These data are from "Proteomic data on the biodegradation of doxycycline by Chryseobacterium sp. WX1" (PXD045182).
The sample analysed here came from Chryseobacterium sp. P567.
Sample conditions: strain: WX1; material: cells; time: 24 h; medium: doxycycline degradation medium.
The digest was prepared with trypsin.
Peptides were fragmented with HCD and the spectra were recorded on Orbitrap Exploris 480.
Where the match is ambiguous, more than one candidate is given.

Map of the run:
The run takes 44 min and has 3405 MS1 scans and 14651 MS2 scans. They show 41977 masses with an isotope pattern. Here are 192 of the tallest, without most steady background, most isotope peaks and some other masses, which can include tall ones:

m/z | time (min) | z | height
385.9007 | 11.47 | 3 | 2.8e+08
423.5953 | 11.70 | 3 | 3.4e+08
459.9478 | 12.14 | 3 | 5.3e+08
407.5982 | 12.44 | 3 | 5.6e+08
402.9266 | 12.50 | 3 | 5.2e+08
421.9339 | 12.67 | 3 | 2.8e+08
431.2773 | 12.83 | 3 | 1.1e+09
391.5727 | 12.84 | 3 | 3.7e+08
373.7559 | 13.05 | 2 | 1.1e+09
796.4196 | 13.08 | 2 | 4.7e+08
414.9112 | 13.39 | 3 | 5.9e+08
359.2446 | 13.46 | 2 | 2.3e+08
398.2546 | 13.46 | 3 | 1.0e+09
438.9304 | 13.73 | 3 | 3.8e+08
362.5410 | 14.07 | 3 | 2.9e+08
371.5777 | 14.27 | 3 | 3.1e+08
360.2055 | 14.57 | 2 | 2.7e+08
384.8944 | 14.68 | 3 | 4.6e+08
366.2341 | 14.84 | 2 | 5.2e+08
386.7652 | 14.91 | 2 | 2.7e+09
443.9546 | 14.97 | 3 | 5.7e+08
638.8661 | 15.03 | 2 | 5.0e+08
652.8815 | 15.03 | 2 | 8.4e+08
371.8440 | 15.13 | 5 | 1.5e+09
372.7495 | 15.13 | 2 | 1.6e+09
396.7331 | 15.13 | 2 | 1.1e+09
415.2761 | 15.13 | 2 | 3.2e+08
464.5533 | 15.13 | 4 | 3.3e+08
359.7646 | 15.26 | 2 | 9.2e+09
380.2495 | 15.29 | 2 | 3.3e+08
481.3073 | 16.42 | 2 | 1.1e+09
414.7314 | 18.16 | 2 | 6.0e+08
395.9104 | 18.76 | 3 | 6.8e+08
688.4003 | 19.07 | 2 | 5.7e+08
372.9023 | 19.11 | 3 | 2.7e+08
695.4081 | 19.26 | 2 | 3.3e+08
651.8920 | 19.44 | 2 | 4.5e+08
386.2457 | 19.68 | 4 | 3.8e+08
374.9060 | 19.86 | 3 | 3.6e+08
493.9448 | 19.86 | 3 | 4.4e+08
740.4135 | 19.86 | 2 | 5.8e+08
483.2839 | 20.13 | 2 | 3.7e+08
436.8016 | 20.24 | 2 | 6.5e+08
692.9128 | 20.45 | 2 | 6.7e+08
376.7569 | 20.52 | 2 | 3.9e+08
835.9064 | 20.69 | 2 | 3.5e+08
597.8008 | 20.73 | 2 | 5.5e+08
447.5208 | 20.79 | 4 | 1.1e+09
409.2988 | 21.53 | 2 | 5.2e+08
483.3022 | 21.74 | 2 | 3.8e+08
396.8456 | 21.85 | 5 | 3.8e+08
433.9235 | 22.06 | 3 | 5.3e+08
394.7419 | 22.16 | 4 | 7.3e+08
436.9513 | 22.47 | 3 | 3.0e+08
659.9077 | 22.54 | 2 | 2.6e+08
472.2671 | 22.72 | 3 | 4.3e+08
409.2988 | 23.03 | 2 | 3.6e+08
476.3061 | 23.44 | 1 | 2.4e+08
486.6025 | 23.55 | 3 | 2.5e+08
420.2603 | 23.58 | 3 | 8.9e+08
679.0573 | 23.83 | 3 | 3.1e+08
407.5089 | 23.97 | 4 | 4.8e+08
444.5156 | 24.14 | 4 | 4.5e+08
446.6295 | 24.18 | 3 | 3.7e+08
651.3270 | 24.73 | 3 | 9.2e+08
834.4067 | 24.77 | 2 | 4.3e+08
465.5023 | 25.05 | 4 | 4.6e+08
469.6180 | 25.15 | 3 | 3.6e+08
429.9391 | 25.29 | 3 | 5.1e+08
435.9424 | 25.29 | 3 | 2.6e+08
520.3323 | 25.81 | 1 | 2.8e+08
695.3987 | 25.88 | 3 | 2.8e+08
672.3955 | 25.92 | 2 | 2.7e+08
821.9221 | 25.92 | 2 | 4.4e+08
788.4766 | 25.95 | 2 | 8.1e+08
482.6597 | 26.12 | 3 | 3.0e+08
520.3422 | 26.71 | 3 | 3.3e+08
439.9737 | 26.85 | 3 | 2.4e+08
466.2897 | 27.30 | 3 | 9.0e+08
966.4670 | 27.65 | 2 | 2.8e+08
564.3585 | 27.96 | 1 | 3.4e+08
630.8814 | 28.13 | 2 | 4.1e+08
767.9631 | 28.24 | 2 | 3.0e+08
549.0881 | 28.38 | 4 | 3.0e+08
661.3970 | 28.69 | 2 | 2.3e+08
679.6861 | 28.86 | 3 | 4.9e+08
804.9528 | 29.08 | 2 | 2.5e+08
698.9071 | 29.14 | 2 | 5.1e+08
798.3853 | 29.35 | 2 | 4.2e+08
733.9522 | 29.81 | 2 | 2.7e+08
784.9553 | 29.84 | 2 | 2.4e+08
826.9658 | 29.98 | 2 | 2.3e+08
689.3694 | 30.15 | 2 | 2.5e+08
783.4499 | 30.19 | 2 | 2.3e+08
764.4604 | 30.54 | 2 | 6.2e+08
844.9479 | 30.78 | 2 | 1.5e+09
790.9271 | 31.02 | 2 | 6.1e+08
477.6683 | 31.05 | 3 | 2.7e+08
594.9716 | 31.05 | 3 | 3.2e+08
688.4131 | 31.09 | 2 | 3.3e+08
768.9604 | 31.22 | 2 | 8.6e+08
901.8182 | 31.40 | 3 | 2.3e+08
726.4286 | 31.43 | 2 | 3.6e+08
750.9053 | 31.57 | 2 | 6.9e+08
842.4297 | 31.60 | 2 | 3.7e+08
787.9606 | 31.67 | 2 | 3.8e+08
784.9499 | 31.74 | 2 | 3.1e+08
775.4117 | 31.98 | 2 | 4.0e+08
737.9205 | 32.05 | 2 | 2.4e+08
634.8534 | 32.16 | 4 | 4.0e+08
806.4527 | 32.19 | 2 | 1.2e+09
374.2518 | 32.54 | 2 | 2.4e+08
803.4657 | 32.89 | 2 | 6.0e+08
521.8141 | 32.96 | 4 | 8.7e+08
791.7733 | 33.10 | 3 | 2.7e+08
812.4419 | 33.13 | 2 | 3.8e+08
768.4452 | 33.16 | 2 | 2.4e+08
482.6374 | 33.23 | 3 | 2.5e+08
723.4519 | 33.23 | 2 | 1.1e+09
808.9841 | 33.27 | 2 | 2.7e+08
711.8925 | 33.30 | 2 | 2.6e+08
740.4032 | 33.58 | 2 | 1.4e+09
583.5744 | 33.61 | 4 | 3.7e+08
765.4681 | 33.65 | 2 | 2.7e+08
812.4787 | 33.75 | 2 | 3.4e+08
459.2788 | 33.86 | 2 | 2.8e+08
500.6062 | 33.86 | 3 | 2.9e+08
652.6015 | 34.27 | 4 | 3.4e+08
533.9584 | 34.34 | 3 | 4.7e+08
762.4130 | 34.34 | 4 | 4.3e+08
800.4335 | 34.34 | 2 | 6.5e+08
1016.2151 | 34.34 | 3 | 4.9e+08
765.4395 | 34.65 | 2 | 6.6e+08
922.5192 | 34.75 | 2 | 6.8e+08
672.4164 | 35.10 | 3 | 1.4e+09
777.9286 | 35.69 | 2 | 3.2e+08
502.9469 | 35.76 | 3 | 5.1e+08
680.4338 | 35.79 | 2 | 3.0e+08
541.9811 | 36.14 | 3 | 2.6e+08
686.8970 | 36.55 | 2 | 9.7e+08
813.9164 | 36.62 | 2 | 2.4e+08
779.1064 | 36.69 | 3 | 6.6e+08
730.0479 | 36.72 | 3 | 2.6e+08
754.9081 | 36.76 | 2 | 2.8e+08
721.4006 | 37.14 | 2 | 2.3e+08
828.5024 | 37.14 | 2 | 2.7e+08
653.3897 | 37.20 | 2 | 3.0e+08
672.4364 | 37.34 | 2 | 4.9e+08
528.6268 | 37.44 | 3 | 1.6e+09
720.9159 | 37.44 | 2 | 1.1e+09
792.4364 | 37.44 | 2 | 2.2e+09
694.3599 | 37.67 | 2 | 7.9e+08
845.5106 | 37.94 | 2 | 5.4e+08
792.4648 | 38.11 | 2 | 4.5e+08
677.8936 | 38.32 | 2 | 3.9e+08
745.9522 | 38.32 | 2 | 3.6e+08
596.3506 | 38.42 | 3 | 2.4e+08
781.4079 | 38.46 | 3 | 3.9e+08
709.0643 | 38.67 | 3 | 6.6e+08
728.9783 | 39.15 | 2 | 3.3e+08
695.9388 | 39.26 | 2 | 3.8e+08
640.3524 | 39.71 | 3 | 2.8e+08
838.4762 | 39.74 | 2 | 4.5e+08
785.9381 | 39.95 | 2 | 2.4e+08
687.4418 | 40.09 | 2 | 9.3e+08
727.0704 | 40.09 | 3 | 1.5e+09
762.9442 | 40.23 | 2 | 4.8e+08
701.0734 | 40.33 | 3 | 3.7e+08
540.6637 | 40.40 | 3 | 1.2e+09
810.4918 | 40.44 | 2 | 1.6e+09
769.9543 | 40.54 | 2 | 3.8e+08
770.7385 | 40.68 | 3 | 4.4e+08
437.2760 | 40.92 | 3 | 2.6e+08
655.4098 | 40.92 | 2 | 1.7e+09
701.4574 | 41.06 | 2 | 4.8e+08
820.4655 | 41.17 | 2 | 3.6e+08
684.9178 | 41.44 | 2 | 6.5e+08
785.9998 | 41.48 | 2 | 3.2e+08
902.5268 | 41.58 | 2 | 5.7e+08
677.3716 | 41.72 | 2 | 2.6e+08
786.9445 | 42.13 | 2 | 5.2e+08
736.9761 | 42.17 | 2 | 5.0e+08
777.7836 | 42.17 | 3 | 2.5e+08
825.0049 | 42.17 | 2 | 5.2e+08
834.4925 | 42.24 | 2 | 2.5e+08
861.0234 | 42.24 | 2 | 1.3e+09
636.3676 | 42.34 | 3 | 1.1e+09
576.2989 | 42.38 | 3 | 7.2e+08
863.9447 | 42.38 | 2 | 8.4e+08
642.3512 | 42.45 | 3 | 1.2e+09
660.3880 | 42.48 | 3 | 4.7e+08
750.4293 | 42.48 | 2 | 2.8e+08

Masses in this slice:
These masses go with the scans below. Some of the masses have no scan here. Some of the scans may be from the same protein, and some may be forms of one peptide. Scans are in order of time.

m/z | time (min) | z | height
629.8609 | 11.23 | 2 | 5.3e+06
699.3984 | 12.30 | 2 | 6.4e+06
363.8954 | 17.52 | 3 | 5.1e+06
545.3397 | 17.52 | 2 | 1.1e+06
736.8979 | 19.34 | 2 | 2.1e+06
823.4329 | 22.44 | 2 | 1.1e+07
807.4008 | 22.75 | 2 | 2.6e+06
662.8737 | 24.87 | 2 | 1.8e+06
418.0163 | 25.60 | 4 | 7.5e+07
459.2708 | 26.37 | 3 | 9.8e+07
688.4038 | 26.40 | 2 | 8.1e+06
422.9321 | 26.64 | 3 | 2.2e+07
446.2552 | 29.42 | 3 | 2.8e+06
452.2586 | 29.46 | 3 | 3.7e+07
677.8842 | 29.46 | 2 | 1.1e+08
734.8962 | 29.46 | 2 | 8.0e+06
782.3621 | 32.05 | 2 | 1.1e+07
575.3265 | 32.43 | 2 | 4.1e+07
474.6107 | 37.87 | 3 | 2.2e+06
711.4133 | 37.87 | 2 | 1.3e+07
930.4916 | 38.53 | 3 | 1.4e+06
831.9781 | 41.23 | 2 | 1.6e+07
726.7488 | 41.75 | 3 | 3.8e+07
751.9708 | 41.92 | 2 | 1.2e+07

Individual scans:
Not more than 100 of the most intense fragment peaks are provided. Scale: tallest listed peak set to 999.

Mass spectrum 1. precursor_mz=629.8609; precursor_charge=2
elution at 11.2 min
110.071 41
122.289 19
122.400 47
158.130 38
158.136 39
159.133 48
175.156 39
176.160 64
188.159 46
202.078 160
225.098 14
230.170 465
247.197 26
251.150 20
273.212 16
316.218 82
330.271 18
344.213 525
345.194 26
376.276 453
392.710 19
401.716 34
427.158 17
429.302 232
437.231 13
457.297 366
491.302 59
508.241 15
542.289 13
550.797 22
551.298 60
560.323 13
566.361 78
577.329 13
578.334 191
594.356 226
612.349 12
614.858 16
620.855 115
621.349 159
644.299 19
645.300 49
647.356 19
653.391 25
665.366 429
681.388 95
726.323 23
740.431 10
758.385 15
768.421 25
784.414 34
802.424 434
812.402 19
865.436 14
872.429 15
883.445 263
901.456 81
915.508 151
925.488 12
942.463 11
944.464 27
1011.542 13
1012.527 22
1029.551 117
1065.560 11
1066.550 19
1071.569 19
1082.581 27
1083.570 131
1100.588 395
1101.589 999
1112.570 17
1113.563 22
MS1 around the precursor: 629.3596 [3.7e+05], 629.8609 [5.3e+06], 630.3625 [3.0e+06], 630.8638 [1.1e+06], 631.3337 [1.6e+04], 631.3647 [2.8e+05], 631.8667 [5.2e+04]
Possible identities:
- [+229.1629]-NIHSSDK[+229.1629] [very high]
From: Nucleotidyltransferase family protein (AOB46_09800, A0A0N0ZVP6, Chryseobacterium indologenes)
Annotation:
| m/z | ion |
|---|---|
| 376.28 | y1 |
| 491.30 | y2 |
| 578.33 | y3 |
| 665.37 | y4 |
| 802.42 | y5 |
| 401.72 | y5(2+) |
| 915.51 | y6 |
| 344.21 | b1 |
| 457.30 | b2 |
| 594.36 | b3 |
| 681.39 | b4 |
| 768.42 | b5 |
| 883.45 | b6 |
| 560.32 | y3-18 |
| 647.36 | y4-18 |
| 784.41 | y5-18 |
| 392.71 | y5-18(2+) |
| 577.33 | b3-17 |
| 865.44 | b6-18 |
| 316.22 | a1 |
| 429.30 | a2 |
| 566.36 | a3 |
| 653.39 | a4 |
| 620.86 | parent-18(2+) |
| 621.35 | parent-17(2+) |
| 225.10 | int(HS) |
| 251.15 | int(IH) |
| 427.16 | int(HSSD) |
| 110.07 | immonium H |
| 230.17 | cleaved tag |

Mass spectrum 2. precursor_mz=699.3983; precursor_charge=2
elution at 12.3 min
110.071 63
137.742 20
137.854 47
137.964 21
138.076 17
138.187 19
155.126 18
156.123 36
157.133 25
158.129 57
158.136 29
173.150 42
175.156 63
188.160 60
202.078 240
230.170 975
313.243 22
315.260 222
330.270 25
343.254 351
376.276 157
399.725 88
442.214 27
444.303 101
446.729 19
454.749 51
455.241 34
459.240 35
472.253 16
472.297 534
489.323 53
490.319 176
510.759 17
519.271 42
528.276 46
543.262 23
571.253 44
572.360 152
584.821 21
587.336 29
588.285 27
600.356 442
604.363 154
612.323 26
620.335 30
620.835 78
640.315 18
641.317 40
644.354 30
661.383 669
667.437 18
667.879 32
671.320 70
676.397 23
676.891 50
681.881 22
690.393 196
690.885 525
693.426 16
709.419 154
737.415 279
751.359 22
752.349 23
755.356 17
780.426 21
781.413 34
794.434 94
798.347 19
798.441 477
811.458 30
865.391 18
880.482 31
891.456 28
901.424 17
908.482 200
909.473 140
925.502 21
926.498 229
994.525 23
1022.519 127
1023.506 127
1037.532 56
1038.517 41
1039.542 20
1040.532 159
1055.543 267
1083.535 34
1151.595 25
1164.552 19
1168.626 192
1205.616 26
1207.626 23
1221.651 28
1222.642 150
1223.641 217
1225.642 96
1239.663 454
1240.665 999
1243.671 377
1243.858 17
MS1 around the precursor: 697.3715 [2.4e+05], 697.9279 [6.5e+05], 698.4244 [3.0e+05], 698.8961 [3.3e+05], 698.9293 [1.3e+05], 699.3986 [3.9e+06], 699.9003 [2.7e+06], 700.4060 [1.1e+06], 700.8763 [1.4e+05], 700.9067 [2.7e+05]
Possible identities:
- [+229.1629]-LEQHGNNK[+229.1629] [very high]
From: Outer membrane lipoprotein carrier protein LolA (EU348_22080, A0A411DTT1, Chryseobacterium indologenes)
Annotation:
| m/z | ion |
|---|---|
| 376.28 | y1 |
| 490.32 | y2 |
| 604.36 | y3 |
| 661.38 | y4 |
| 798.44 | y5 |
| 399.73 | y5(2+) |
| 926.50 | y6 |
| 1055.54 | y7 |
| 528.28 | y7(2+) |
| 343.25 | b1 |
| 472.30 | b2 |
| 600.36 | b3 |
| 737.42 | b4 |
| 794.43 | b5 |
| 908.48 | b6 |
| 1022.52 | b7 |
| 587.34 | y3-17 |
| 644.35 | y4-17 |
| 781.41 | y5-17 |
| 909.47 | y6-17 |
| 455.24 | y6-17(2+) |
| 1037.53 | y7-18 |
| 1038.52 | y7-17 |
| 519.27 | y7-18(2+) |
| 891.46 | b6-17 |
| 315.26 | a1 |
| 444.30 | a2 |
| 572.36 | a3 |
| 709.42 | a4 |
| 880.48 | a6 |
| 994.53 | a7 |
| 690.39 | parent-18(2+) |
| 690.89 | parent-17(2+) |
| 110.07 | immonium H |
| 230.17 | cleaved tag |

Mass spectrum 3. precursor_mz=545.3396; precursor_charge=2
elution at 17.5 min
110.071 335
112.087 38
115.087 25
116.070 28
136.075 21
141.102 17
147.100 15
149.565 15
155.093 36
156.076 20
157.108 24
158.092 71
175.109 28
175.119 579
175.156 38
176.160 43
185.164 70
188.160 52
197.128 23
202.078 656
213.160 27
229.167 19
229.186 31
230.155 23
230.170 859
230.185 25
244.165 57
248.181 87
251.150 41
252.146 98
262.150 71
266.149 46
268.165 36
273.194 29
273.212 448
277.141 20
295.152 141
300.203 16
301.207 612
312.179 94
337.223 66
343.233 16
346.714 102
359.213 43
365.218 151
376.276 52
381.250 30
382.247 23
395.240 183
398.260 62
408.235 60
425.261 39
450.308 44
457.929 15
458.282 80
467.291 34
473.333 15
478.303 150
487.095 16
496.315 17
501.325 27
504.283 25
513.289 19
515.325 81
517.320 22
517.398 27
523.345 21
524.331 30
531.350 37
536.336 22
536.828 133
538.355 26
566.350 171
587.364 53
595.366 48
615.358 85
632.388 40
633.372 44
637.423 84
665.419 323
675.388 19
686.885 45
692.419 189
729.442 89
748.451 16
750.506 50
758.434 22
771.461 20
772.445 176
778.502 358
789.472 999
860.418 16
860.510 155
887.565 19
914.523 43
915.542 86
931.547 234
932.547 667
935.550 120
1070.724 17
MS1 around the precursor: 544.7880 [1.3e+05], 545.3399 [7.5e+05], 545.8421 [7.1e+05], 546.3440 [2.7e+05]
Possible identities:
- [+229.1629]-APPAVLHR [very high]
From: Chloride channel protein (EU348_07740, A0A411DL32, Chryseobacterium indologenes)
Annotation:
| m/z | ion |
|---|---|
| 175.12 | y1 |
| 312.18 | y2 |
| 425.26 | y3 |
| 524.33 | y4 |
| 595.37 | y5 |
| 692.42 | y6 |
| 346.71 | y6(2+) |
| 789.47 | y7 |
| 395.24 | y7(2+) |
| 301.21 | b1 |
| 398.26 | b2 |
| 566.35 | b4 |
| 665.42 | b5 |
| 778.50 | b6 |
| 458.28 | b7(2+) |
| 157.11 | y1-18 |
| 158.09 | y1-17 |
| 295.15 | y2-17 |
| 408.24 | y3-17 |
| 675.39 | y6-17 |
| 772.45 | y7-17 |
| 273.21 | a1 |
| 538.36 | a4 |
| 637.42 | a5 |
| 750.51 | a6 |
| 536.34 | parent-18(2+) |
| 536.83 | parent-17(2+) |
| 185.16 | int(VL-28) |
| 213.16 | int(VL) |
| 251.15 | int(LH) |
| 266.15 | int(PPA) |
| 268.17 | int(PAV) |
| 365.22 | int(PPAV) |
| 381.25 | int(PAVL) |
| 478.30 | int(PPAVL) |
| 615.36 | int(PPAVLH) |
| 110.07 | immonium H |
| 112.09 | immonium R-17 |
| 230.17 | cleaved tag |

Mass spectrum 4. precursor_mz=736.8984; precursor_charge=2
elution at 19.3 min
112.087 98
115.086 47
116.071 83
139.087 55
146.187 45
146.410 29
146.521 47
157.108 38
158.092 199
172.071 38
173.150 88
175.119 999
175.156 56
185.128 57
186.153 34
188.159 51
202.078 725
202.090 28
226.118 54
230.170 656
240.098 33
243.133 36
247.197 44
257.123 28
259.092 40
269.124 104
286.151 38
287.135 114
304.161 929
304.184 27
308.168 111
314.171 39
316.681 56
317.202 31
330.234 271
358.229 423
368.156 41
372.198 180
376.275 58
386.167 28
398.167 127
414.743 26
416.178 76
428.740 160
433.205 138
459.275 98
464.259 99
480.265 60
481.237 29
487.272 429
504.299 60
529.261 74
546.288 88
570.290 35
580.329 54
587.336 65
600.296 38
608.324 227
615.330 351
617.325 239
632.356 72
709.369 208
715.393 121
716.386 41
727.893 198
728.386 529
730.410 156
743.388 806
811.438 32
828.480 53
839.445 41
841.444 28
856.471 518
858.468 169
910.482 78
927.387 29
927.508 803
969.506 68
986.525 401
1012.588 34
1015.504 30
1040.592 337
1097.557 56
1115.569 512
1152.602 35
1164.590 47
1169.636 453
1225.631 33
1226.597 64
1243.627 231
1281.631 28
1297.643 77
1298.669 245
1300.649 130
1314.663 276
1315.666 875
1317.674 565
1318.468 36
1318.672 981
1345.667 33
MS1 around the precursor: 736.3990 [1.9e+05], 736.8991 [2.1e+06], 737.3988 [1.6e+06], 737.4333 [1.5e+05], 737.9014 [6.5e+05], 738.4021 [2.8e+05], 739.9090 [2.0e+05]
Possible identities:
- [+229.1629]-QEQQIAIEER [very high]
From: Crp/Fnr family transcriptional regulator (AOB46_09565, A0A0N0IWI5, Chryseobacterium indologenes)
Annotation:
| m/z | ion |
|---|---|
| 175.12 | y1 |
| 304.16 | y2 |
| 433.21 | y3 |
| 546.29 | y4 |
| 617.33 | y5 |
| 730.41 | y6 |
| 858.47 | y7 |
| 986.53 | y8 |
| 1115.57 | y9 |
| 358.23 | b1 |
| 487.27 | b2 |
| 615.33 | b3 |
| 743.39 | b4 |
| 856.47 | b5 |
| 927.51 | b6 |
| 1040.59 | b7 |
| 1169.64 | b8 |
| 1298.67 | b9 |
| 157.11 | y1-18 |
| 158.09 | y1-17 |
| 286.15 | y2-18 |
| 287.14 | y2-17 |
| 416.18 | y3-17 |
| 529.26 | y4-17 |
| 600.30 | y5-17 |
| 841.44 | y7-17 |
| 969.51 | y8-17 |
| 1097.56 | y9-18 |
| 839.45 | b5-17 |
| 910.48 | b6-17 |
| 1152.60 | b8-17 |
| 330.23 | a1 |
| 459.28 | a2 |
| 587.34 | a3 |
| 715.39 | a4 |
| 828.48 | a5 |
| 727.89 | parent-18(2+) |
| 728.39 | parent-17(2+) |
| 185.13 | int(IA) |
| 243.13 | int(IE) |
| 257.12 | int(QQ) |
| 259.09 | int(EE) |
| 314.17 | int(AIE) |
| 368.16 | int(EQQ-18) |
| 386.17 | int(EQQ) |
| 112.09 | immonium R-17 |
| 230.17 | cleaved tag |

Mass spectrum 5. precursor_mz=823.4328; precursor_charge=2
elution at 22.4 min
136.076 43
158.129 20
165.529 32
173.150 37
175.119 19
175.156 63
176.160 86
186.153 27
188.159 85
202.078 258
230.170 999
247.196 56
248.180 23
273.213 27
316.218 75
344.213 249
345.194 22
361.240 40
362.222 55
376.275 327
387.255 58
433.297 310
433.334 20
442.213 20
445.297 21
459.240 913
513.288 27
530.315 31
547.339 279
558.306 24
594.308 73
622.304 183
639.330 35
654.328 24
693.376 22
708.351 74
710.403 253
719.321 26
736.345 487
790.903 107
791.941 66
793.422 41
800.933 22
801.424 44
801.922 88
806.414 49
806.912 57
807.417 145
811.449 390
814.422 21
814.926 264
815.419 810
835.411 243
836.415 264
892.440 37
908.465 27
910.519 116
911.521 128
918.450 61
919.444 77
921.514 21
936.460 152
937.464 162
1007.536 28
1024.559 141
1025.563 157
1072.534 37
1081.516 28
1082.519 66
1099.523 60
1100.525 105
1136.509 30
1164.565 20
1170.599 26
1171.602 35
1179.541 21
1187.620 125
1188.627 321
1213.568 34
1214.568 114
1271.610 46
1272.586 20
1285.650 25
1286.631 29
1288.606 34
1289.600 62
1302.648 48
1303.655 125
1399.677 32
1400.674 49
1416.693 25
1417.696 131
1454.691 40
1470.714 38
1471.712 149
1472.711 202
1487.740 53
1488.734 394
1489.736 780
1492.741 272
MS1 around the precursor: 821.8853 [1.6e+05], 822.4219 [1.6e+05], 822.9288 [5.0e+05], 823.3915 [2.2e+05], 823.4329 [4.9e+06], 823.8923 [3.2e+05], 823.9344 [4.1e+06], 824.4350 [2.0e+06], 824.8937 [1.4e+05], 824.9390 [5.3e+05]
Possible identities:
- [+229.1629]-NDYNVTYNGK[+229.1629] [very high]
From: Outer membrane lipoprotein carrier protein LolA (EU348_22080, A0A411DTT1, Chryseobacterium indologenes)
Annotation:
| m/z | ion |
|---|---|
| 376.28 | y1 |
| 433.30 | y2 |
| 547.34 | y3 |
| 710.40 | y4 |
| 811.45 | y5 |
| 910.52 | y6 |
| 1024.56 | y7 |
| 1187.62 | y8 |
| 1302.65 | y9 |
| 344.21 | b1 |
| 459.24 | b2 |
| 622.30 | b3 |
| 736.35 | b4 |
| 835.41 | b5 |
| 936.46 | b6 |
| 1099.52 | b7 |
| 1213.57 | b8 |
| 530.32 | y3-17 |
| 693.38 | y4-17 |
| 1007.54 | y7-17 |
| 1170.60 | y8-17 |
| 442.21 | b2-17 |
| 719.32 | b4-17 |
| 918.45 | b6-18 |
| 1081.52 | b7-18 |
| 316.22 | a1 |
| 708.35 | a4 |
| 807.42 | a5 |
| 908.47 | a6 |
| 814.42 | parent-18(2+) |
| 814.93 | parent-17(2+) |
| 136.08 | immonium Y |
| 230.17 | cleaved tag |
| 911.52 | y6 M+1 |
| 937.46 | b6 M+1 |
| 1025.56 | y7 M+1 |
| 1171.60 | y8-17 M+1 |

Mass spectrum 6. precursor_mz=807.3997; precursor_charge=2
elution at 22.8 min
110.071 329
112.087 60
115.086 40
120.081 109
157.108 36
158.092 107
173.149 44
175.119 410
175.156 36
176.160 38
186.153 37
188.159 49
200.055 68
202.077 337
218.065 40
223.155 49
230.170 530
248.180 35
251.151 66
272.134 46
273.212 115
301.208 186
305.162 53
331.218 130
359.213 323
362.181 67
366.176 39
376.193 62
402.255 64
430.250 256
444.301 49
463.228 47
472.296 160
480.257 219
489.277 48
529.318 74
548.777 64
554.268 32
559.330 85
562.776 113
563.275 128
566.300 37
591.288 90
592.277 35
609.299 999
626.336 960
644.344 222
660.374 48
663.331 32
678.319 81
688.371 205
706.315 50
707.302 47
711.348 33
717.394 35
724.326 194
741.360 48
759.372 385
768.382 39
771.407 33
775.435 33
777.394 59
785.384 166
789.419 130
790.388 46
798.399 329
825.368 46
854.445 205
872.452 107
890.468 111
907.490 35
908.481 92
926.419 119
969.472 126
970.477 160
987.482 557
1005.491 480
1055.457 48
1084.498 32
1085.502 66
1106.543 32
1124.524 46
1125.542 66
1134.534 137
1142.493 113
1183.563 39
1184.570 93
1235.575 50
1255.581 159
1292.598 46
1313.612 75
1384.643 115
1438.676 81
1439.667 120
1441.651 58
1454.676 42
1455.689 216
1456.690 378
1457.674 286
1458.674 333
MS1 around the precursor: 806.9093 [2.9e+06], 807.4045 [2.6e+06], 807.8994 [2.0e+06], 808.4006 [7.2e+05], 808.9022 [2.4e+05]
Possible identities:
- [+229.1629]-ELSETTN[+0.9840]ETGFR [very high]
From: GNAT family N-acetyltransferase (EU348_10545, A0A411DMJ9, Chryseobacterium indologenes)
Annotation:
| m/z | ion |
|---|---|
| 175.12 | y1 |
| 480.26 | y4 |
| 609.30 | y5 |
| 724.33 | y6 |
| 825.37 | y7 |
| 926.42 | y8 |
| 1055.46 | y9 |
| 1142.49 | y10 |
| 1255.58 | y11 |
| 359.21 | b1 |
| 472.30 | b2 |
| 559.33 | b3 |
| 688.37 | b4 |
| 789.42 | b5 |
| 890.47 | b6 |
| 1005.49 | b7 |
| 1134.53 | b8 |
| 1235.58 | b9 |
| 1292.60 | b10 |
| 1439.67 | b11 |
| 157.11 | y1-18 |
| 158.09 | y1-17 |
| 305.16 | y2-17 |
| 362.18 | y3-17 |
| 463.23 | y4-17 |
| 591.29 | y5-18 |
| 592.28 | y5-17 |
| 706.32 | y6-18 |
| 707.30 | y6-17 |
| 771.41 | b5-18 |
| 872.45 | b6-18 |
| 987.48 | b7-18 |
| 331.22 | a1 |
| 444.30 | a2 |
| 660.37 | a4 |
| 1106.54 | a8 |
| 112.09 | immonium R-17 |
| 120.08 | immonium F |
| 230.17 | cleaved tag |

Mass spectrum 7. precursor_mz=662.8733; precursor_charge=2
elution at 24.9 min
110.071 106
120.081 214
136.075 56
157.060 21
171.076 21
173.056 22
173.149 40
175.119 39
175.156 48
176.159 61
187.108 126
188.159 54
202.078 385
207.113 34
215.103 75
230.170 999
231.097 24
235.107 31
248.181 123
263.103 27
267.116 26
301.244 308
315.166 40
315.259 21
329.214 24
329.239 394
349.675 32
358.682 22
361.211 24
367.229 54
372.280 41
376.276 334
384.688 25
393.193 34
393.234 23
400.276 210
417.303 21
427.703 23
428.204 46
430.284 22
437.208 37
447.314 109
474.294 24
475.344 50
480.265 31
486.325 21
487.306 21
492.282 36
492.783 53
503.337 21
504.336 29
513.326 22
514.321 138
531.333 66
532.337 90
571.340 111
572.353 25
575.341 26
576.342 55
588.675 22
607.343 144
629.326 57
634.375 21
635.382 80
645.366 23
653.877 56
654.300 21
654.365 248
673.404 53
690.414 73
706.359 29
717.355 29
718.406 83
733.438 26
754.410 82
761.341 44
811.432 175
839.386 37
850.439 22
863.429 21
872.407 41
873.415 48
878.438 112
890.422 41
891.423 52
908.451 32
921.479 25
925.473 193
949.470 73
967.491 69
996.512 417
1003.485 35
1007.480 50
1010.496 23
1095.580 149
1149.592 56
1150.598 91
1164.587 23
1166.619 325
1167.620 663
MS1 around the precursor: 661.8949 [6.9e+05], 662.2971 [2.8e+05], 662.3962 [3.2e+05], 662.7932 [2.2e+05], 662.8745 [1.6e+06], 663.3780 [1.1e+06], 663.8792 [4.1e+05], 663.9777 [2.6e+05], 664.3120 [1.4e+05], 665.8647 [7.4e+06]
Possible identities:
- [+229.1629]-VANGFC[+57.0215]AK[+229.1629] [very high]
From: T9SS type B sorting domain-containing protein (EU348_08515, A0A411DLG8, Chryseobacterium indologenes)
Annotation:
| m/z | ion |
|---|---|
| 376.28 | y1 |
| 447.31 | y2 |
| 607.34 | y3 |
| 754.41 | y4 |
| 811.43 | y5 |
| 925.47 | y6 |
| 996.51 | y7 |
| 329.24 | b1 |
| 400.28 | b2 |
| 514.32 | b3 |
| 571.34 | b4 |
| 718.41 | b5 |
| 878.44 | b6 |
| 949.47 | b7 |
| 430.28 | y2-17 |
| 908.45 | y6-17 |
| 301.24 | a1 |
| 372.28 | a2 |
| 486.33 | a3 |
| 690.41 | a5 |
| 850.44 | a6 |
| 921.48 | a7 |
| 653.88 | parent-18(2+) |
| 654.37 | parent-17(2+) |
| 120.08 | immonium F |
| 230.17 | cleaved tag |

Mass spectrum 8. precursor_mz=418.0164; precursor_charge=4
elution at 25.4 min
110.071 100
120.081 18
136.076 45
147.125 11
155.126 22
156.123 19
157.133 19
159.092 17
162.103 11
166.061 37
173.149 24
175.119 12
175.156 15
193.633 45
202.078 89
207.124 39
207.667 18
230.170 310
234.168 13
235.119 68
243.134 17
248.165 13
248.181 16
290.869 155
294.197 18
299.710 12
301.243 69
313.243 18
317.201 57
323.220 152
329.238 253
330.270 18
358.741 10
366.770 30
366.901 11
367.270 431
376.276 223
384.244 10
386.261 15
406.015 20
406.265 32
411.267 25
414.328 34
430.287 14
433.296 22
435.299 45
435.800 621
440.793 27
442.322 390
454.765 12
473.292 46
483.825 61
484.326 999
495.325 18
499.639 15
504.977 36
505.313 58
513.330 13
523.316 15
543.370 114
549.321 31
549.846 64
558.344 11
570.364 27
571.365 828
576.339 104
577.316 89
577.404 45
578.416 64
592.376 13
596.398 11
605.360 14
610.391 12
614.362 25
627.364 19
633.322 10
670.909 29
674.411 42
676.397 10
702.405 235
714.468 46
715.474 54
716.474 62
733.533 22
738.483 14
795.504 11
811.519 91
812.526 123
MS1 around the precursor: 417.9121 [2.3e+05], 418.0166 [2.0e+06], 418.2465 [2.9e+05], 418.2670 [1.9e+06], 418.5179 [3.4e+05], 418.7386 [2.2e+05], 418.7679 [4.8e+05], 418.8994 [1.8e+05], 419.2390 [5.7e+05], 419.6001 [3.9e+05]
Possible identities:
- [+229.1629]-VIEMPHK[+229.1629]K[+229.1629] [very high]
From: GNAT family N-acetyltransferase (EU348_10545, A0A411DMJ9, Chryseobacterium indologenes)
Annotation:
| m/z | ion |
|---|---|
| 376.28 | y1 |
| 733.53 | y2 |
| 367.27 | y2(2+) |
| 435.80 | y3(2+) |
| 290.87 | y3(3+) |
| 484.33 | y4(2+) |
| 323.22 | y4(3+) |
| 549.85 | y5(2+) |
| 366.90 | y5(3+) |
| 614.36 | y6(2+) |
| 670.91 | y7(2+) |
| 329.24 | b1 |
| 442.32 | b2 |
| 571.37 | b3 |
| 702.41 | b4 |
| 605.36 | y6-18(2+) |
| 301.24 | a1 |
| 414.33 | a2 |
| 543.37 | a3 |
| 674.41 | a4 |
| 207.12 | int(PH-28) |
| 235.12 | int(PH) |
| 243.13 | int(IE) |
| 495.33 | int(HK[+229.1629]) |
| 592.38 | int(PHK[+229.1629]) |
| 110.07 | immonium H |
| 230.17 | cleaved tag |

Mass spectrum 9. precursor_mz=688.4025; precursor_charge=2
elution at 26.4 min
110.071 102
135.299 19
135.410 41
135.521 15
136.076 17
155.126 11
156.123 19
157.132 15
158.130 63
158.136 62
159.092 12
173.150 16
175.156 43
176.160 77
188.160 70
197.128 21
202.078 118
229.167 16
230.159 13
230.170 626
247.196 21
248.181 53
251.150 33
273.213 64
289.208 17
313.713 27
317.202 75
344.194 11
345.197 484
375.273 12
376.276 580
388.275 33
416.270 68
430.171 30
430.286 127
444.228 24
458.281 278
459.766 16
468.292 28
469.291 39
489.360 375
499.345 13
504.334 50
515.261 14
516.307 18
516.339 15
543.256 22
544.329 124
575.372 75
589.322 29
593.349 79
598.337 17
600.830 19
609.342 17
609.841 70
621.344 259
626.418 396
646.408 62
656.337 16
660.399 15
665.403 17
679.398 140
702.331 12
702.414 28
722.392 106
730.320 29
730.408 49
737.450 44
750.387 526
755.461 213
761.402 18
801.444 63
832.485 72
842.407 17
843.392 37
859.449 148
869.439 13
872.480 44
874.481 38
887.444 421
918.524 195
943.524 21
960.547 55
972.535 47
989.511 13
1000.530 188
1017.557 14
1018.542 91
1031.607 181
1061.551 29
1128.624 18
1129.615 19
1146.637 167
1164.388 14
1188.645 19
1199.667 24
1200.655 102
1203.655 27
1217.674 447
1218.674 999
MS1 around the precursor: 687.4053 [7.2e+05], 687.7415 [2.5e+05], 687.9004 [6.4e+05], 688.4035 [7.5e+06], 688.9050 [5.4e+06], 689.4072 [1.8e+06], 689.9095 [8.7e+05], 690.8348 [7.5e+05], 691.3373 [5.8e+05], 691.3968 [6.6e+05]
Possible identities:
- [+229.1629]-DLYEHLK[+229.1629] [very high]
From: Ribonuclease E/G (EU348_11650, A0A411DN56, Chryseobacterium indologenes)
Annotation:
| m/z | ion |
|---|---|
| 376.28 | y1 |
| 489.36 | y2 |
| 626.42 | y3 |
| 755.46 | y4 |
| 918.52 | y5 |
| 459.77 | y5(2+) |
| 1031.61 | y6 |
| 516.31 | y6(2+) |
| 345.20 | b1 |
| 458.28 | b2 |
| 621.34 | b3 |
| 750.39 | b4 |
| 887.44 | b5 |
| 444.23 | b5(2+) |
| 1000.53 | b6 |
| 737.45 | y4-18 |
| 869.44 | b5-18 |
| 317.20 | a1 |
| 430.29 | a2 |
| 593.35 | a3 |
| 722.39 | a4 |
| 859.45 | a5 |
| 972.54 | a6 |
| 679.40 | parent-18(2+) |
| 251.15 | int(HL) |
| 430.17 | int(YEH) |
| 543.26 | int(LYEH) |
| 110.07 | immonium H |
| 136.08 | immonium Y |
| 230.17 | cleaved tag |

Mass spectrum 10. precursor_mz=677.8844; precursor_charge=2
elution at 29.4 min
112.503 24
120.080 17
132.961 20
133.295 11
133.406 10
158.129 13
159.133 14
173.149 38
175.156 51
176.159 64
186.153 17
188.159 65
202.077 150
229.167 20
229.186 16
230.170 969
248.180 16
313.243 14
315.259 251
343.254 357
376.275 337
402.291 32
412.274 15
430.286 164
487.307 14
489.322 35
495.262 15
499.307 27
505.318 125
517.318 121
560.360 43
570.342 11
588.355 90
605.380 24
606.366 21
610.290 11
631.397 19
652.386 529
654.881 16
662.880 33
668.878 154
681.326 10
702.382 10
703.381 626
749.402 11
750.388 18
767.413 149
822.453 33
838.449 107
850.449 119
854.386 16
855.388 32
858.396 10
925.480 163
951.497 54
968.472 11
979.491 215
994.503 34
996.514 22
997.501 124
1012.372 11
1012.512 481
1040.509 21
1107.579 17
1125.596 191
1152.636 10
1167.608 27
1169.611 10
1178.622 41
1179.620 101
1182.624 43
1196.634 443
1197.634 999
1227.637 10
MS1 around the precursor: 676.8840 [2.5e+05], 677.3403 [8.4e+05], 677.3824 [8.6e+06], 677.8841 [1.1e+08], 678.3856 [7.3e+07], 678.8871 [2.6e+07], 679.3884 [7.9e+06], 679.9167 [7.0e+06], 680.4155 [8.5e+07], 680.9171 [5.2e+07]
Possible identities:
- [+229.1629]-LSSADFEK[+229.1629] [very high]
From: Crp/Fnr family transcriptional regulator (AOB46_09565, A0A0N0IWI5, Chryseobacterium indologenes)
Annotation:
| m/z | ion |
|---|---|
| 376.28 | y1 |
| 505.32 | y2 |
| 652.39 | y3 |
| 767.41 | y4 |
| 838.45 | y5 |
| 925.48 | y6 |
| 1012.51 | y7 |
| 343.25 | b1 |
| 430.29 | b2 |
| 517.32 | b3 |
| 588.36 | b4 |
| 703.38 | b5 |
| 850.45 | b6 |
| 979.49 | b7 |
| 487.31 | y2-18 |
| 749.40 | y4-18 |
| 750.39 | y4-17 |
| 994.50 | y7-18 |
| 412.27 | b2-18 |
| 499.31 | b3-18 |
| 570.34 | b4-18 |
| 315.26 | a1 |
| 402.29 | a2 |
| 489.32 | a3 |
| 560.36 | a4 |
| 822.45 | a6 |
| 951.50 | a7 |
| 668.88 | parent-18(2+) |
| 120.08 | immonium F |
| 230.17 | cleaved tag |

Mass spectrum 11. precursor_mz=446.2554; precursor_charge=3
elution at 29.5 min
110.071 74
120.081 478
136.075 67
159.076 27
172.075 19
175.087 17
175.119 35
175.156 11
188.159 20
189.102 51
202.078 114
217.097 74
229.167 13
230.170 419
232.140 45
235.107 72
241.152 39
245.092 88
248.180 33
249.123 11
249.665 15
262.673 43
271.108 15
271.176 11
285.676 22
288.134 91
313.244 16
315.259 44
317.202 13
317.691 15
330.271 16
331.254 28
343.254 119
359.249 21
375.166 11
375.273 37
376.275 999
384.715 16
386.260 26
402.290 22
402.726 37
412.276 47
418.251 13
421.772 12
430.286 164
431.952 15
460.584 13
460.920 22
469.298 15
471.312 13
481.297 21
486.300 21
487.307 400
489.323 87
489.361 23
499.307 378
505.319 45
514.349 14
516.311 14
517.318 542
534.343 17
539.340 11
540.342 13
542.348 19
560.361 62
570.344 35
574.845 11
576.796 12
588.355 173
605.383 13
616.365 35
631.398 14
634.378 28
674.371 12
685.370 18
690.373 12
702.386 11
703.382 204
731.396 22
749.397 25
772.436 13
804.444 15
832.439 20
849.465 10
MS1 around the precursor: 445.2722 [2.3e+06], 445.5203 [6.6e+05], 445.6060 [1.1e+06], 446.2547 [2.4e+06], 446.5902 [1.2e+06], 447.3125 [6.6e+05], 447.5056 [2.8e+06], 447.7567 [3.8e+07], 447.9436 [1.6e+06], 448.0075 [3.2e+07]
Possible identities: unassigned

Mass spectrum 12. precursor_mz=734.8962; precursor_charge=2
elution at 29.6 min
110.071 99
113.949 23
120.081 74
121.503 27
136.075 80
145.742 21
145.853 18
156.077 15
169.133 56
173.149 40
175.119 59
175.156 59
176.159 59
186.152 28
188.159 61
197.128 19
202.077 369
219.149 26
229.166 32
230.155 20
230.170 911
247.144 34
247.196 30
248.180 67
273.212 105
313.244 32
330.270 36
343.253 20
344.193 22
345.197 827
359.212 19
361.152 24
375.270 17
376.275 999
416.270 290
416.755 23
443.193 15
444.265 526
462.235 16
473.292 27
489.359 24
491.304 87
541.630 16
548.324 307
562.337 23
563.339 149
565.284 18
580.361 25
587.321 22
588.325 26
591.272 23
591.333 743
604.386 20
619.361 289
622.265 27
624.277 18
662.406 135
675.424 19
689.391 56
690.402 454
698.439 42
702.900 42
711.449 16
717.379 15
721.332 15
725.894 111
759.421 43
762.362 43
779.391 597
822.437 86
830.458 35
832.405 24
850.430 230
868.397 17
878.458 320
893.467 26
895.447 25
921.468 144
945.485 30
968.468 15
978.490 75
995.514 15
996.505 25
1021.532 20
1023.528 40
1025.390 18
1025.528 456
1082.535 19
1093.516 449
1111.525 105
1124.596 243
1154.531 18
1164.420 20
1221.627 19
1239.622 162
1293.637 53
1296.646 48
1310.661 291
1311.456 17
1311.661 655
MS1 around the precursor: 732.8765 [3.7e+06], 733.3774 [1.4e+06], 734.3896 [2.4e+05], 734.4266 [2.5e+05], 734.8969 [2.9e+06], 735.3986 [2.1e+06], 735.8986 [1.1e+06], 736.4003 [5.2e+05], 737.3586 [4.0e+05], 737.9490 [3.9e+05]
Possible identities:
- [+229.1629]-DVFVC[+57.0215]AGDK[+229.1629] [very high]
From: T9SS type B sorting domain-containing protein (EU348_08515, A0A411DLG8, Chryseobacterium indologenes)
Annotation:
| m/z | ion |
|---|---|
| 376.28 | y1 |
| 491.30 | y2 |
| 548.32 | y3 |
| 619.36 | y4 |
| 779.39 | y5 |
| 878.46 | y6 |
| 1025.53 | y7 |
| 1124.60 | y8 |
| 345.20 | b1 |
| 444.27 | b2 |
| 591.33 | b3 |
| 690.40 | b4 |
| 850.43 | b5 |
| 921.47 | b6 |
| 978.49 | b7 |
| 1093.52 | b8 |
| 473.29 | y2-18 |
| 762.36 | y5-17 |
| 416.27 | a2 |
| 563.34 | a3 |
| 662.41 | a4 |
| 822.44 | a5 |
| 725.89 | parent-18(2+) |
| 219.15 | int(VF-28) |
| 247.14 | int(VF) |
| 120.08 | immonium F |
| 230.17 | cleaved tag |

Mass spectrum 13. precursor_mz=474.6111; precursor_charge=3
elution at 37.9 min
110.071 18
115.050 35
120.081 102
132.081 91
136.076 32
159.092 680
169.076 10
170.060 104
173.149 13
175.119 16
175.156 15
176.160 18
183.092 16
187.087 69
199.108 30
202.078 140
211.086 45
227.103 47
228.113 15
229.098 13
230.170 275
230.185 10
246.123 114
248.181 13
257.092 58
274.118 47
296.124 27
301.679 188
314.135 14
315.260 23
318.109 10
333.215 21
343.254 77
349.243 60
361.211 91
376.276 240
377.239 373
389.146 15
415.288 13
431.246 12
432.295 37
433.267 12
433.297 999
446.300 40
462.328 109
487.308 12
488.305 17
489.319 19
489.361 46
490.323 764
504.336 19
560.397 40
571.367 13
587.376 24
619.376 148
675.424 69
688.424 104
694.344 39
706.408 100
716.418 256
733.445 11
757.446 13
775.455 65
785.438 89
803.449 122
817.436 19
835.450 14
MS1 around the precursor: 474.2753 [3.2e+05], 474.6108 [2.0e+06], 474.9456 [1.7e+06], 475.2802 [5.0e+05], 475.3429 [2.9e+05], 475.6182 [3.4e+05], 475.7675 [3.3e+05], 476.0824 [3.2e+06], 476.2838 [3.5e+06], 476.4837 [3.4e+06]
Possible identities:
- [+229.1629]-FLPESWGK[+229.1629] [very high]
From: N-acetyltransferase (EU348_04430, A0A411DJ96, Chryseobacterium indologenes)
Annotation:
| m/z | ion |
|---|---|
| 376.28 | y1 |
| 433.30 | y2 |
| 619.38 | y3 |
| 706.41 | y4 |
| 835.45 | y5 |
| 377.24 | b1 |
| 490.32 | b2 |
| 587.38 | b3 |
| 716.42 | b4 |
| 803.45 | b5 |
| 415.29 | y2-18 |
| 301.68 | y3-17(2+) |
| 817.44 | y5-18 |
| 785.44 | b5-18 |
| 349.24 | a1 |
| 462.33 | a2 |
| 688.42 | a4 |
| 775.46 | a5 |
| 199.11 | int(PE-28) |
| 227.10 | int(PE) |
| 246.12 | int(SW-28) |
| 274.12 | int(SW) |
| 296.12 | int(PES-18) |
| 314.14 | int(PES) |
| 120.08 | immonium F |
| 159.09 | immonium W |
| 230.17 | cleaved tag |

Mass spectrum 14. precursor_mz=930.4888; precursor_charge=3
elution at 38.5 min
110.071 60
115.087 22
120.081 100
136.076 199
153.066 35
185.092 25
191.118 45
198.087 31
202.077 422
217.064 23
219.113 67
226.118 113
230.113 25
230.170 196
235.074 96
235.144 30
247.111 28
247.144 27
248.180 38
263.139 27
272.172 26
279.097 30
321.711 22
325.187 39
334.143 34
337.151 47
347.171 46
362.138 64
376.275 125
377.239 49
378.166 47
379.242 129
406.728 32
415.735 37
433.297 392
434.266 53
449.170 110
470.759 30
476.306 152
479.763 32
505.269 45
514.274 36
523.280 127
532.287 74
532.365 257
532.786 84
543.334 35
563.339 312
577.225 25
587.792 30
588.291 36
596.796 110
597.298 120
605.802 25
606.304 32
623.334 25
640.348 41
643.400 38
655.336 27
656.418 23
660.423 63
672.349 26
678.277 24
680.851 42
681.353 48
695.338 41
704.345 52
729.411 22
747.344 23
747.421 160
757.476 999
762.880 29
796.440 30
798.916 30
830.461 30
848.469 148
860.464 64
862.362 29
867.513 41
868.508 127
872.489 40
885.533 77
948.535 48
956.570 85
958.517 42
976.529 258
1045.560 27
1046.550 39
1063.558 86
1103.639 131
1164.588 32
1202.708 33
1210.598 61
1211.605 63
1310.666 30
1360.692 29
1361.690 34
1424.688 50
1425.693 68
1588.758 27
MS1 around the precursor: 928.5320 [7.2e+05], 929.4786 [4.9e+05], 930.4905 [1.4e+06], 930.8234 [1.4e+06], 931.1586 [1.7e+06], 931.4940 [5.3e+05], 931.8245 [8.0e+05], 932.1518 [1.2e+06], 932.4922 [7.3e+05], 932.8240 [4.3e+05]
Possible identities:
- [+229.1629]-FVSPSTQSM[+15.9949]VDYVFAQPQVGK[+229.1629] [very high]
From: GNAT family N-acetyltransferase (EU348_10545, A0A411DMJ9, Chryseobacterium indologenes)
Annotation:
| m/z | ion |
|---|---|
| 376.28 | y1 |
| 433.30 | y2 |
| 532.37 | y3 |
| 660.42 | y4 |
| 757.48 | y5 |
| 379.24 | y5(2+) |
| 885.53 | y6 |
| 956.57 | y7 |
| 1103.64 | y8 |
| 1202.71 | y9 |
| 377.24 | b1 |
| 476.31 | b2 |
| 563.34 | b3 |
| 747.42 | b5 |
| 848.47 | b6 |
| 976.53 | b7 |
| 1063.56 | b8 |
| 1210.60 | b9 |
| 1424.69 | b11 |
| 643.40 | y4-17 |
| 868.51 | y6-17 |
| 729.41 | b5-18 |
| 830.46 | b6-18 |
| 958.52 | b7-18 |
| 1360.69 | b11-64 |
| 948.54 | a7 |
| 185.09 | int(SP) |
| 191.12 | int(FA-28) |
| 217.06 | int(SM[+15.9949]-18) |
| 219.11 | int(FA) |
| 226.12 | int(QP) |
| 230.11 | int(TQ) |
| 235.07 | int(SM[+15.9949]) |
| 235.14 | int(YV-28) |
| 247.11 | int(M[+15.9949]V) |
| 247.14 | int(VF) |
| 263.14 | int(YV) |
| 279.10 | int(DY) |
| 325.19 | int(PQV) |
| 334.14 | int(SM[+15.9949]V) |
| 347.17 | int(FAQ) |
| 362.14 | int(M[+15.9949]VD) |
| 378.17 | int(VDY) |
| 449.17 | int(SM[+15.9949]VD) |
| 120.08 | immonium F |
| 136.08 | immonium Y |
| 230.17 | cleaved tag |
| 1211.61 | b9 M+1 |
| 1361.69 | b11-64 M+1 |
| 1425.69 | b11 M+1 |

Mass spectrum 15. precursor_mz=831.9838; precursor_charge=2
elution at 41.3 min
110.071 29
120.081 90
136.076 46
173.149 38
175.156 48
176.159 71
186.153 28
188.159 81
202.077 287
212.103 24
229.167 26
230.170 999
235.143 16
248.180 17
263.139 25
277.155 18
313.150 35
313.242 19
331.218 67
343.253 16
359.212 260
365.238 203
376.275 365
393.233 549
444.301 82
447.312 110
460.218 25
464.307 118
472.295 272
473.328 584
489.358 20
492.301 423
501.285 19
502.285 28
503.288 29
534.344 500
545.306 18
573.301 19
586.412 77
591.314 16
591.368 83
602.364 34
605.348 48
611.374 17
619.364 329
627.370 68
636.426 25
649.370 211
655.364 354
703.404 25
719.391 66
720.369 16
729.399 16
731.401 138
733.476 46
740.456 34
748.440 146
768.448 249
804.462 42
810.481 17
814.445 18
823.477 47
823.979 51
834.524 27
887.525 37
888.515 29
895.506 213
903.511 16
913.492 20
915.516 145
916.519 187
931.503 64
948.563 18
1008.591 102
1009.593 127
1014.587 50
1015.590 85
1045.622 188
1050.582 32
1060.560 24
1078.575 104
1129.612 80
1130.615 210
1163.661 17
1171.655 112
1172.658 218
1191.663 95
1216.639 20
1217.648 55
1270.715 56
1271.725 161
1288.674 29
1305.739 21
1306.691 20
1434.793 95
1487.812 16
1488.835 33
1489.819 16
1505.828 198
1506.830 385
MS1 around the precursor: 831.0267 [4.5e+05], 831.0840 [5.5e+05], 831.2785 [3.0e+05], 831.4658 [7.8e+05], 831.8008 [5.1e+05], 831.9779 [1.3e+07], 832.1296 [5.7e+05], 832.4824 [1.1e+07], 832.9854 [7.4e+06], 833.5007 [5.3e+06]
Possible identities:
- [+229.1629]-YVYLFVDSAK[+229.1629] [high]
From: a variant or close relative of Outer membrane lipoprotein carrier protein LolA (EU348_22080, A0A411DTT1, Chryseobacterium indologenes)
Annotation:
| m/z | ion |
|---|---|
| 376.28 | y1 |
| 447.31 | y2 |
| 534.34 | y3 |
| 649.37 | y4 |
| 748.44 | y5 |
| 895.51 | y6 |
| 1008.59 | y7 |
| 1171.66 | y8 |
| 1270.72 | y9 |
| 393.23 | b1 |
| 492.30 | b2 |
| 655.36 | b3 |
| 768.45 | b4 |
| 915.52 | b5 |
| 1014.59 | b6 |
| 1129.61 | b7 |
| 1216.64 | b8 |
| 365.24 | a1 |
| 464.31 | a2 |
| 627.37 | a3 |
| 740.46 | a4 |
| 887.53 | a5 |
| 120.08 | immonium F |
| 136.08 | immonium Y |
| 230.17 | cleaved tag |
| 1009.59 | y7 M+1 |

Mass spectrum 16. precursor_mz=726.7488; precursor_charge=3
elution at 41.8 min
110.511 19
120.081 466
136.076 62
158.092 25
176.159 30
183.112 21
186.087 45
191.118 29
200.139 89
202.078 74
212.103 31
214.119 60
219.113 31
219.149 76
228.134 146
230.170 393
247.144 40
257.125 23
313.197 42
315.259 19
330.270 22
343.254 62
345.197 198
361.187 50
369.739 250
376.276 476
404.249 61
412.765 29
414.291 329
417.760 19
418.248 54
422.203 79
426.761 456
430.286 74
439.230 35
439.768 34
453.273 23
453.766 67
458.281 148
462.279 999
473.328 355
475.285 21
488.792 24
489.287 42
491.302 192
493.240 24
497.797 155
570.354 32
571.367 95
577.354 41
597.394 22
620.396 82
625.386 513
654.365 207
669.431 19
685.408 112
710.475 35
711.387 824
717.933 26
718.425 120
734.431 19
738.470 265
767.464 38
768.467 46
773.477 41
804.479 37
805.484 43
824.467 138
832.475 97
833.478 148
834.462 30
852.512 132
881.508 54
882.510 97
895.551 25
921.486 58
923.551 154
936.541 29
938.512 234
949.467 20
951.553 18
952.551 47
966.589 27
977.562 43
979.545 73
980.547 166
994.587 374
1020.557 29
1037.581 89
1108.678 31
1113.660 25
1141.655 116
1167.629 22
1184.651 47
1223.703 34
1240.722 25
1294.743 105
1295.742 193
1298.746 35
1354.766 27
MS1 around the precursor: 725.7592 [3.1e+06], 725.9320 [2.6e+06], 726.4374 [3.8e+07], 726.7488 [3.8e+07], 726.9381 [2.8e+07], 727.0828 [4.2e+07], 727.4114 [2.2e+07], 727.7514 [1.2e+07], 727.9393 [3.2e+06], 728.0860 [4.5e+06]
Possible identities:
- [+229.1629]-LAPNLNAAFVNIGYDK[+229.1629] [very high]
From: Ribonuclease E/G (EU348_11650, A0A411DN56, Chryseobacterium indologenes)
Annotation:
| m/z | ion |
|---|---|
| 376.28 | y1 |
| 491.30 | y2 |
| 654.37 | y3 |
| 711.39 | y4 |
| 824.47 | y5 |
| 938.51 | y6 |
| 1037.58 | y7 |
| 1184.65 | y8 |
| 343.25 | b1 |
| 414.29 | b2 |
| 625.39 | b4 |
| 738.47 | b5 |
| 852.51 | b6 |
| 923.55 | b7 |
| 994.59 | b8 |
| 1141.66 | b9 |
| 1240.72 | b10 |
| 1354.77 | b11 |
| 921.49 | y6-17 |
| 1020.56 | y7-17 |
| 1167.63 | y8-17 |
| 977.56 | b8-17 |
| 1223.70 | b10-17 |
| 315.26 | a1 |
| 597.39 | a4 |
| 710.48 | a5 |
| 895.55 | a7 |
| 966.59 | a8 |
| 1113.66 | a9 |
| 158.09 | int(NA-28) |
| 186.09 | int(NA) |
| 191.12 | int(AF-28) |
| 200.14 | int(NL-28) |
| 212.10 | int(PN) |
| 214.12 | int(VN) |
| 219.11 | int(AF) |
| 219.15 | int(FV-28) |
| 228.13 | int(NL) |
| 247.14 | int(FV) |
| 257.13 | int(NAA) |
| 361.19 | int(FVN) |
| 439.23 | int(PNLN) |
| 120.08 | immonium F |
| 136.08 | immonium Y |
| 230.17 | cleaved tag |
Further peaks fit a co-eluting peptide: [+229.1629]-SFIPVYVTENMVGHK[+229.1629] (3+), giving y3 570.35, b3 577.35, b5 773.48, b6 936.54

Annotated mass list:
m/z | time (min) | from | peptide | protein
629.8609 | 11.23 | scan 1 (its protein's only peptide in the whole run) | [+229.1629]-NIHSSDK[+229.1629] | Nucleotidyltransferase family protein (A0A0N0ZVP6) (rests on one peptide)
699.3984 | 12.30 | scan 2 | [+229.1629]-LEQHGNNK[+229.1629] | Outer membrane lipoprotein carrier protein LolA (A0A411DTT1)
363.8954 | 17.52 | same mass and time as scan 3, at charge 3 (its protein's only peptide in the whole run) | [+229.1629]-APPAVLHR | Chloride channel protein (A0A411DL32) (rests on one peptide)
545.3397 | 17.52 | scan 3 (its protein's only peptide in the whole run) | [+229.1629]-APPAVLHR | Chloride channel protein (A0A411DL32) (rests on one peptide)
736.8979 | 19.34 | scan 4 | [+229.1629]-QEQQIAIEER | Crp/Fnr family transcriptional regulator (A0A0N0IWI5)
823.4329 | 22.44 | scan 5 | [+229.1629]-NDYNVTYNGK[+229.1629] | Outer membrane lipoprotein carrier protein LolA (A0A411DTT1)
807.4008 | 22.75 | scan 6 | [+229.1629]-ELSETTN[+0.9840]ETGFR | GNAT family N-acetyltransferase (A0A411DMJ9)
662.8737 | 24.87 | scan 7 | [+229.1629]-VANGFC[+57.0215]AK[+229.1629] | T9SS type B sorting domain-containing protein (A0A411DLG8)
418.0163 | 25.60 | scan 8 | [+229.1629]-VIEMPHK[+229.1629]K[+229.1629] | GNAT family N-acetyltransferase (A0A411DMJ9)
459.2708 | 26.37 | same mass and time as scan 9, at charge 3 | [+229.1629]-DLYEHLK[+229.1629] | Ribonuclease E/G (A0A411DN56)
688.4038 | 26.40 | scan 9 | [+229.1629]-DLYEHLK[+229.1629] | Ribonuclease E/G (A0A411DN56)
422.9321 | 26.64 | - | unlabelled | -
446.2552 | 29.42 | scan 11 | unlabelled | -
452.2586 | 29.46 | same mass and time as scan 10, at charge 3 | [+229.1629]-LSSADFEK[+229.1629] | Crp/Fnr family transcriptional regulator (A0A0N0IWI5)
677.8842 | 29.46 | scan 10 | [+229.1629]-LSSADFEK[+229.1629] | Crp/Fnr family transcriptional regulator (A0A0N0IWI5)
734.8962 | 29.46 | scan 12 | [+229.1629]-DVFVC[+57.0215]AGDK[+229.1629] | T9SS type B sorting domain-containing protein (A0A411DLG8)
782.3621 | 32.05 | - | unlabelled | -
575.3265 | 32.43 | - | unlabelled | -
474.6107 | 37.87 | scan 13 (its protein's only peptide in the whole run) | [+229.1629]-FLPESWGK[+229.1629] | N-acetyltransferase (A0A411DJ96) (rests on one peptide)
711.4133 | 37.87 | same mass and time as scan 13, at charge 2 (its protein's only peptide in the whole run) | [+229.1629]-FLPESWGK[+229.1629] | N-acetyltransferase (A0A411DJ96) (rests on one peptide)
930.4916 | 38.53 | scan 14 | [+229.1629]-FVSPSTQSM[+15.9949]VDYVFAQPQVGK[+229.1629] | GNAT family N-acetyltransferase (A0A411DMJ9)
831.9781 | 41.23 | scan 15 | [+229.1629]-YVYLFVDSAK[+229.1629] | a variant or close relative of Outer membrane lipoprotein carrier protein LolA (A0A411DTT1)
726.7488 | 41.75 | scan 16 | [+229.1629]-LAPNLNAAFVNIGYDK[+229.1629] | Ribonuclease E/G (A0A411DN56)
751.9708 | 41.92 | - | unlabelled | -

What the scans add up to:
- Scans 2, 5 and 15: 3 peptides of Outer membrane lipoprotein carrier protein LolA (EU348_22080, A0A411DTT1, Chryseobacterium indologenes) or of its close relatives.
- Scans 4 and 10: 2 peptides of Crp/Fnr family transcriptional regulator (AOB46_09565, A0A0N0IWI5, Chryseobacterium indologenes). These scans cover residues 3-12 and 26-33 of its 237 residues.
- Scans 6, 8 and 14: 3 peptides of GNAT family N-acetyltransferase (EU348_10545, A0A411DMJ9, Chryseobacterium indologenes). These scans cover residues 115-126, 718-738 and 764-771 of its 802 residues.
- Scans 7 and 12: 2 peptides of T9SS type B sorting domain-containing protein (EU348_08515, A0A411DLG8, Chryseobacterium indologenes). These scans cover residues 455-462 and 971-979 of its 1194 residues.
- Scans 9 and 16: 2 peptides of Ribonuclease E/G (EU348_11650, A0A411DN56, Chryseobacterium indologenes). These scans cover residues 49-64 and 382-388 of its 519 residues.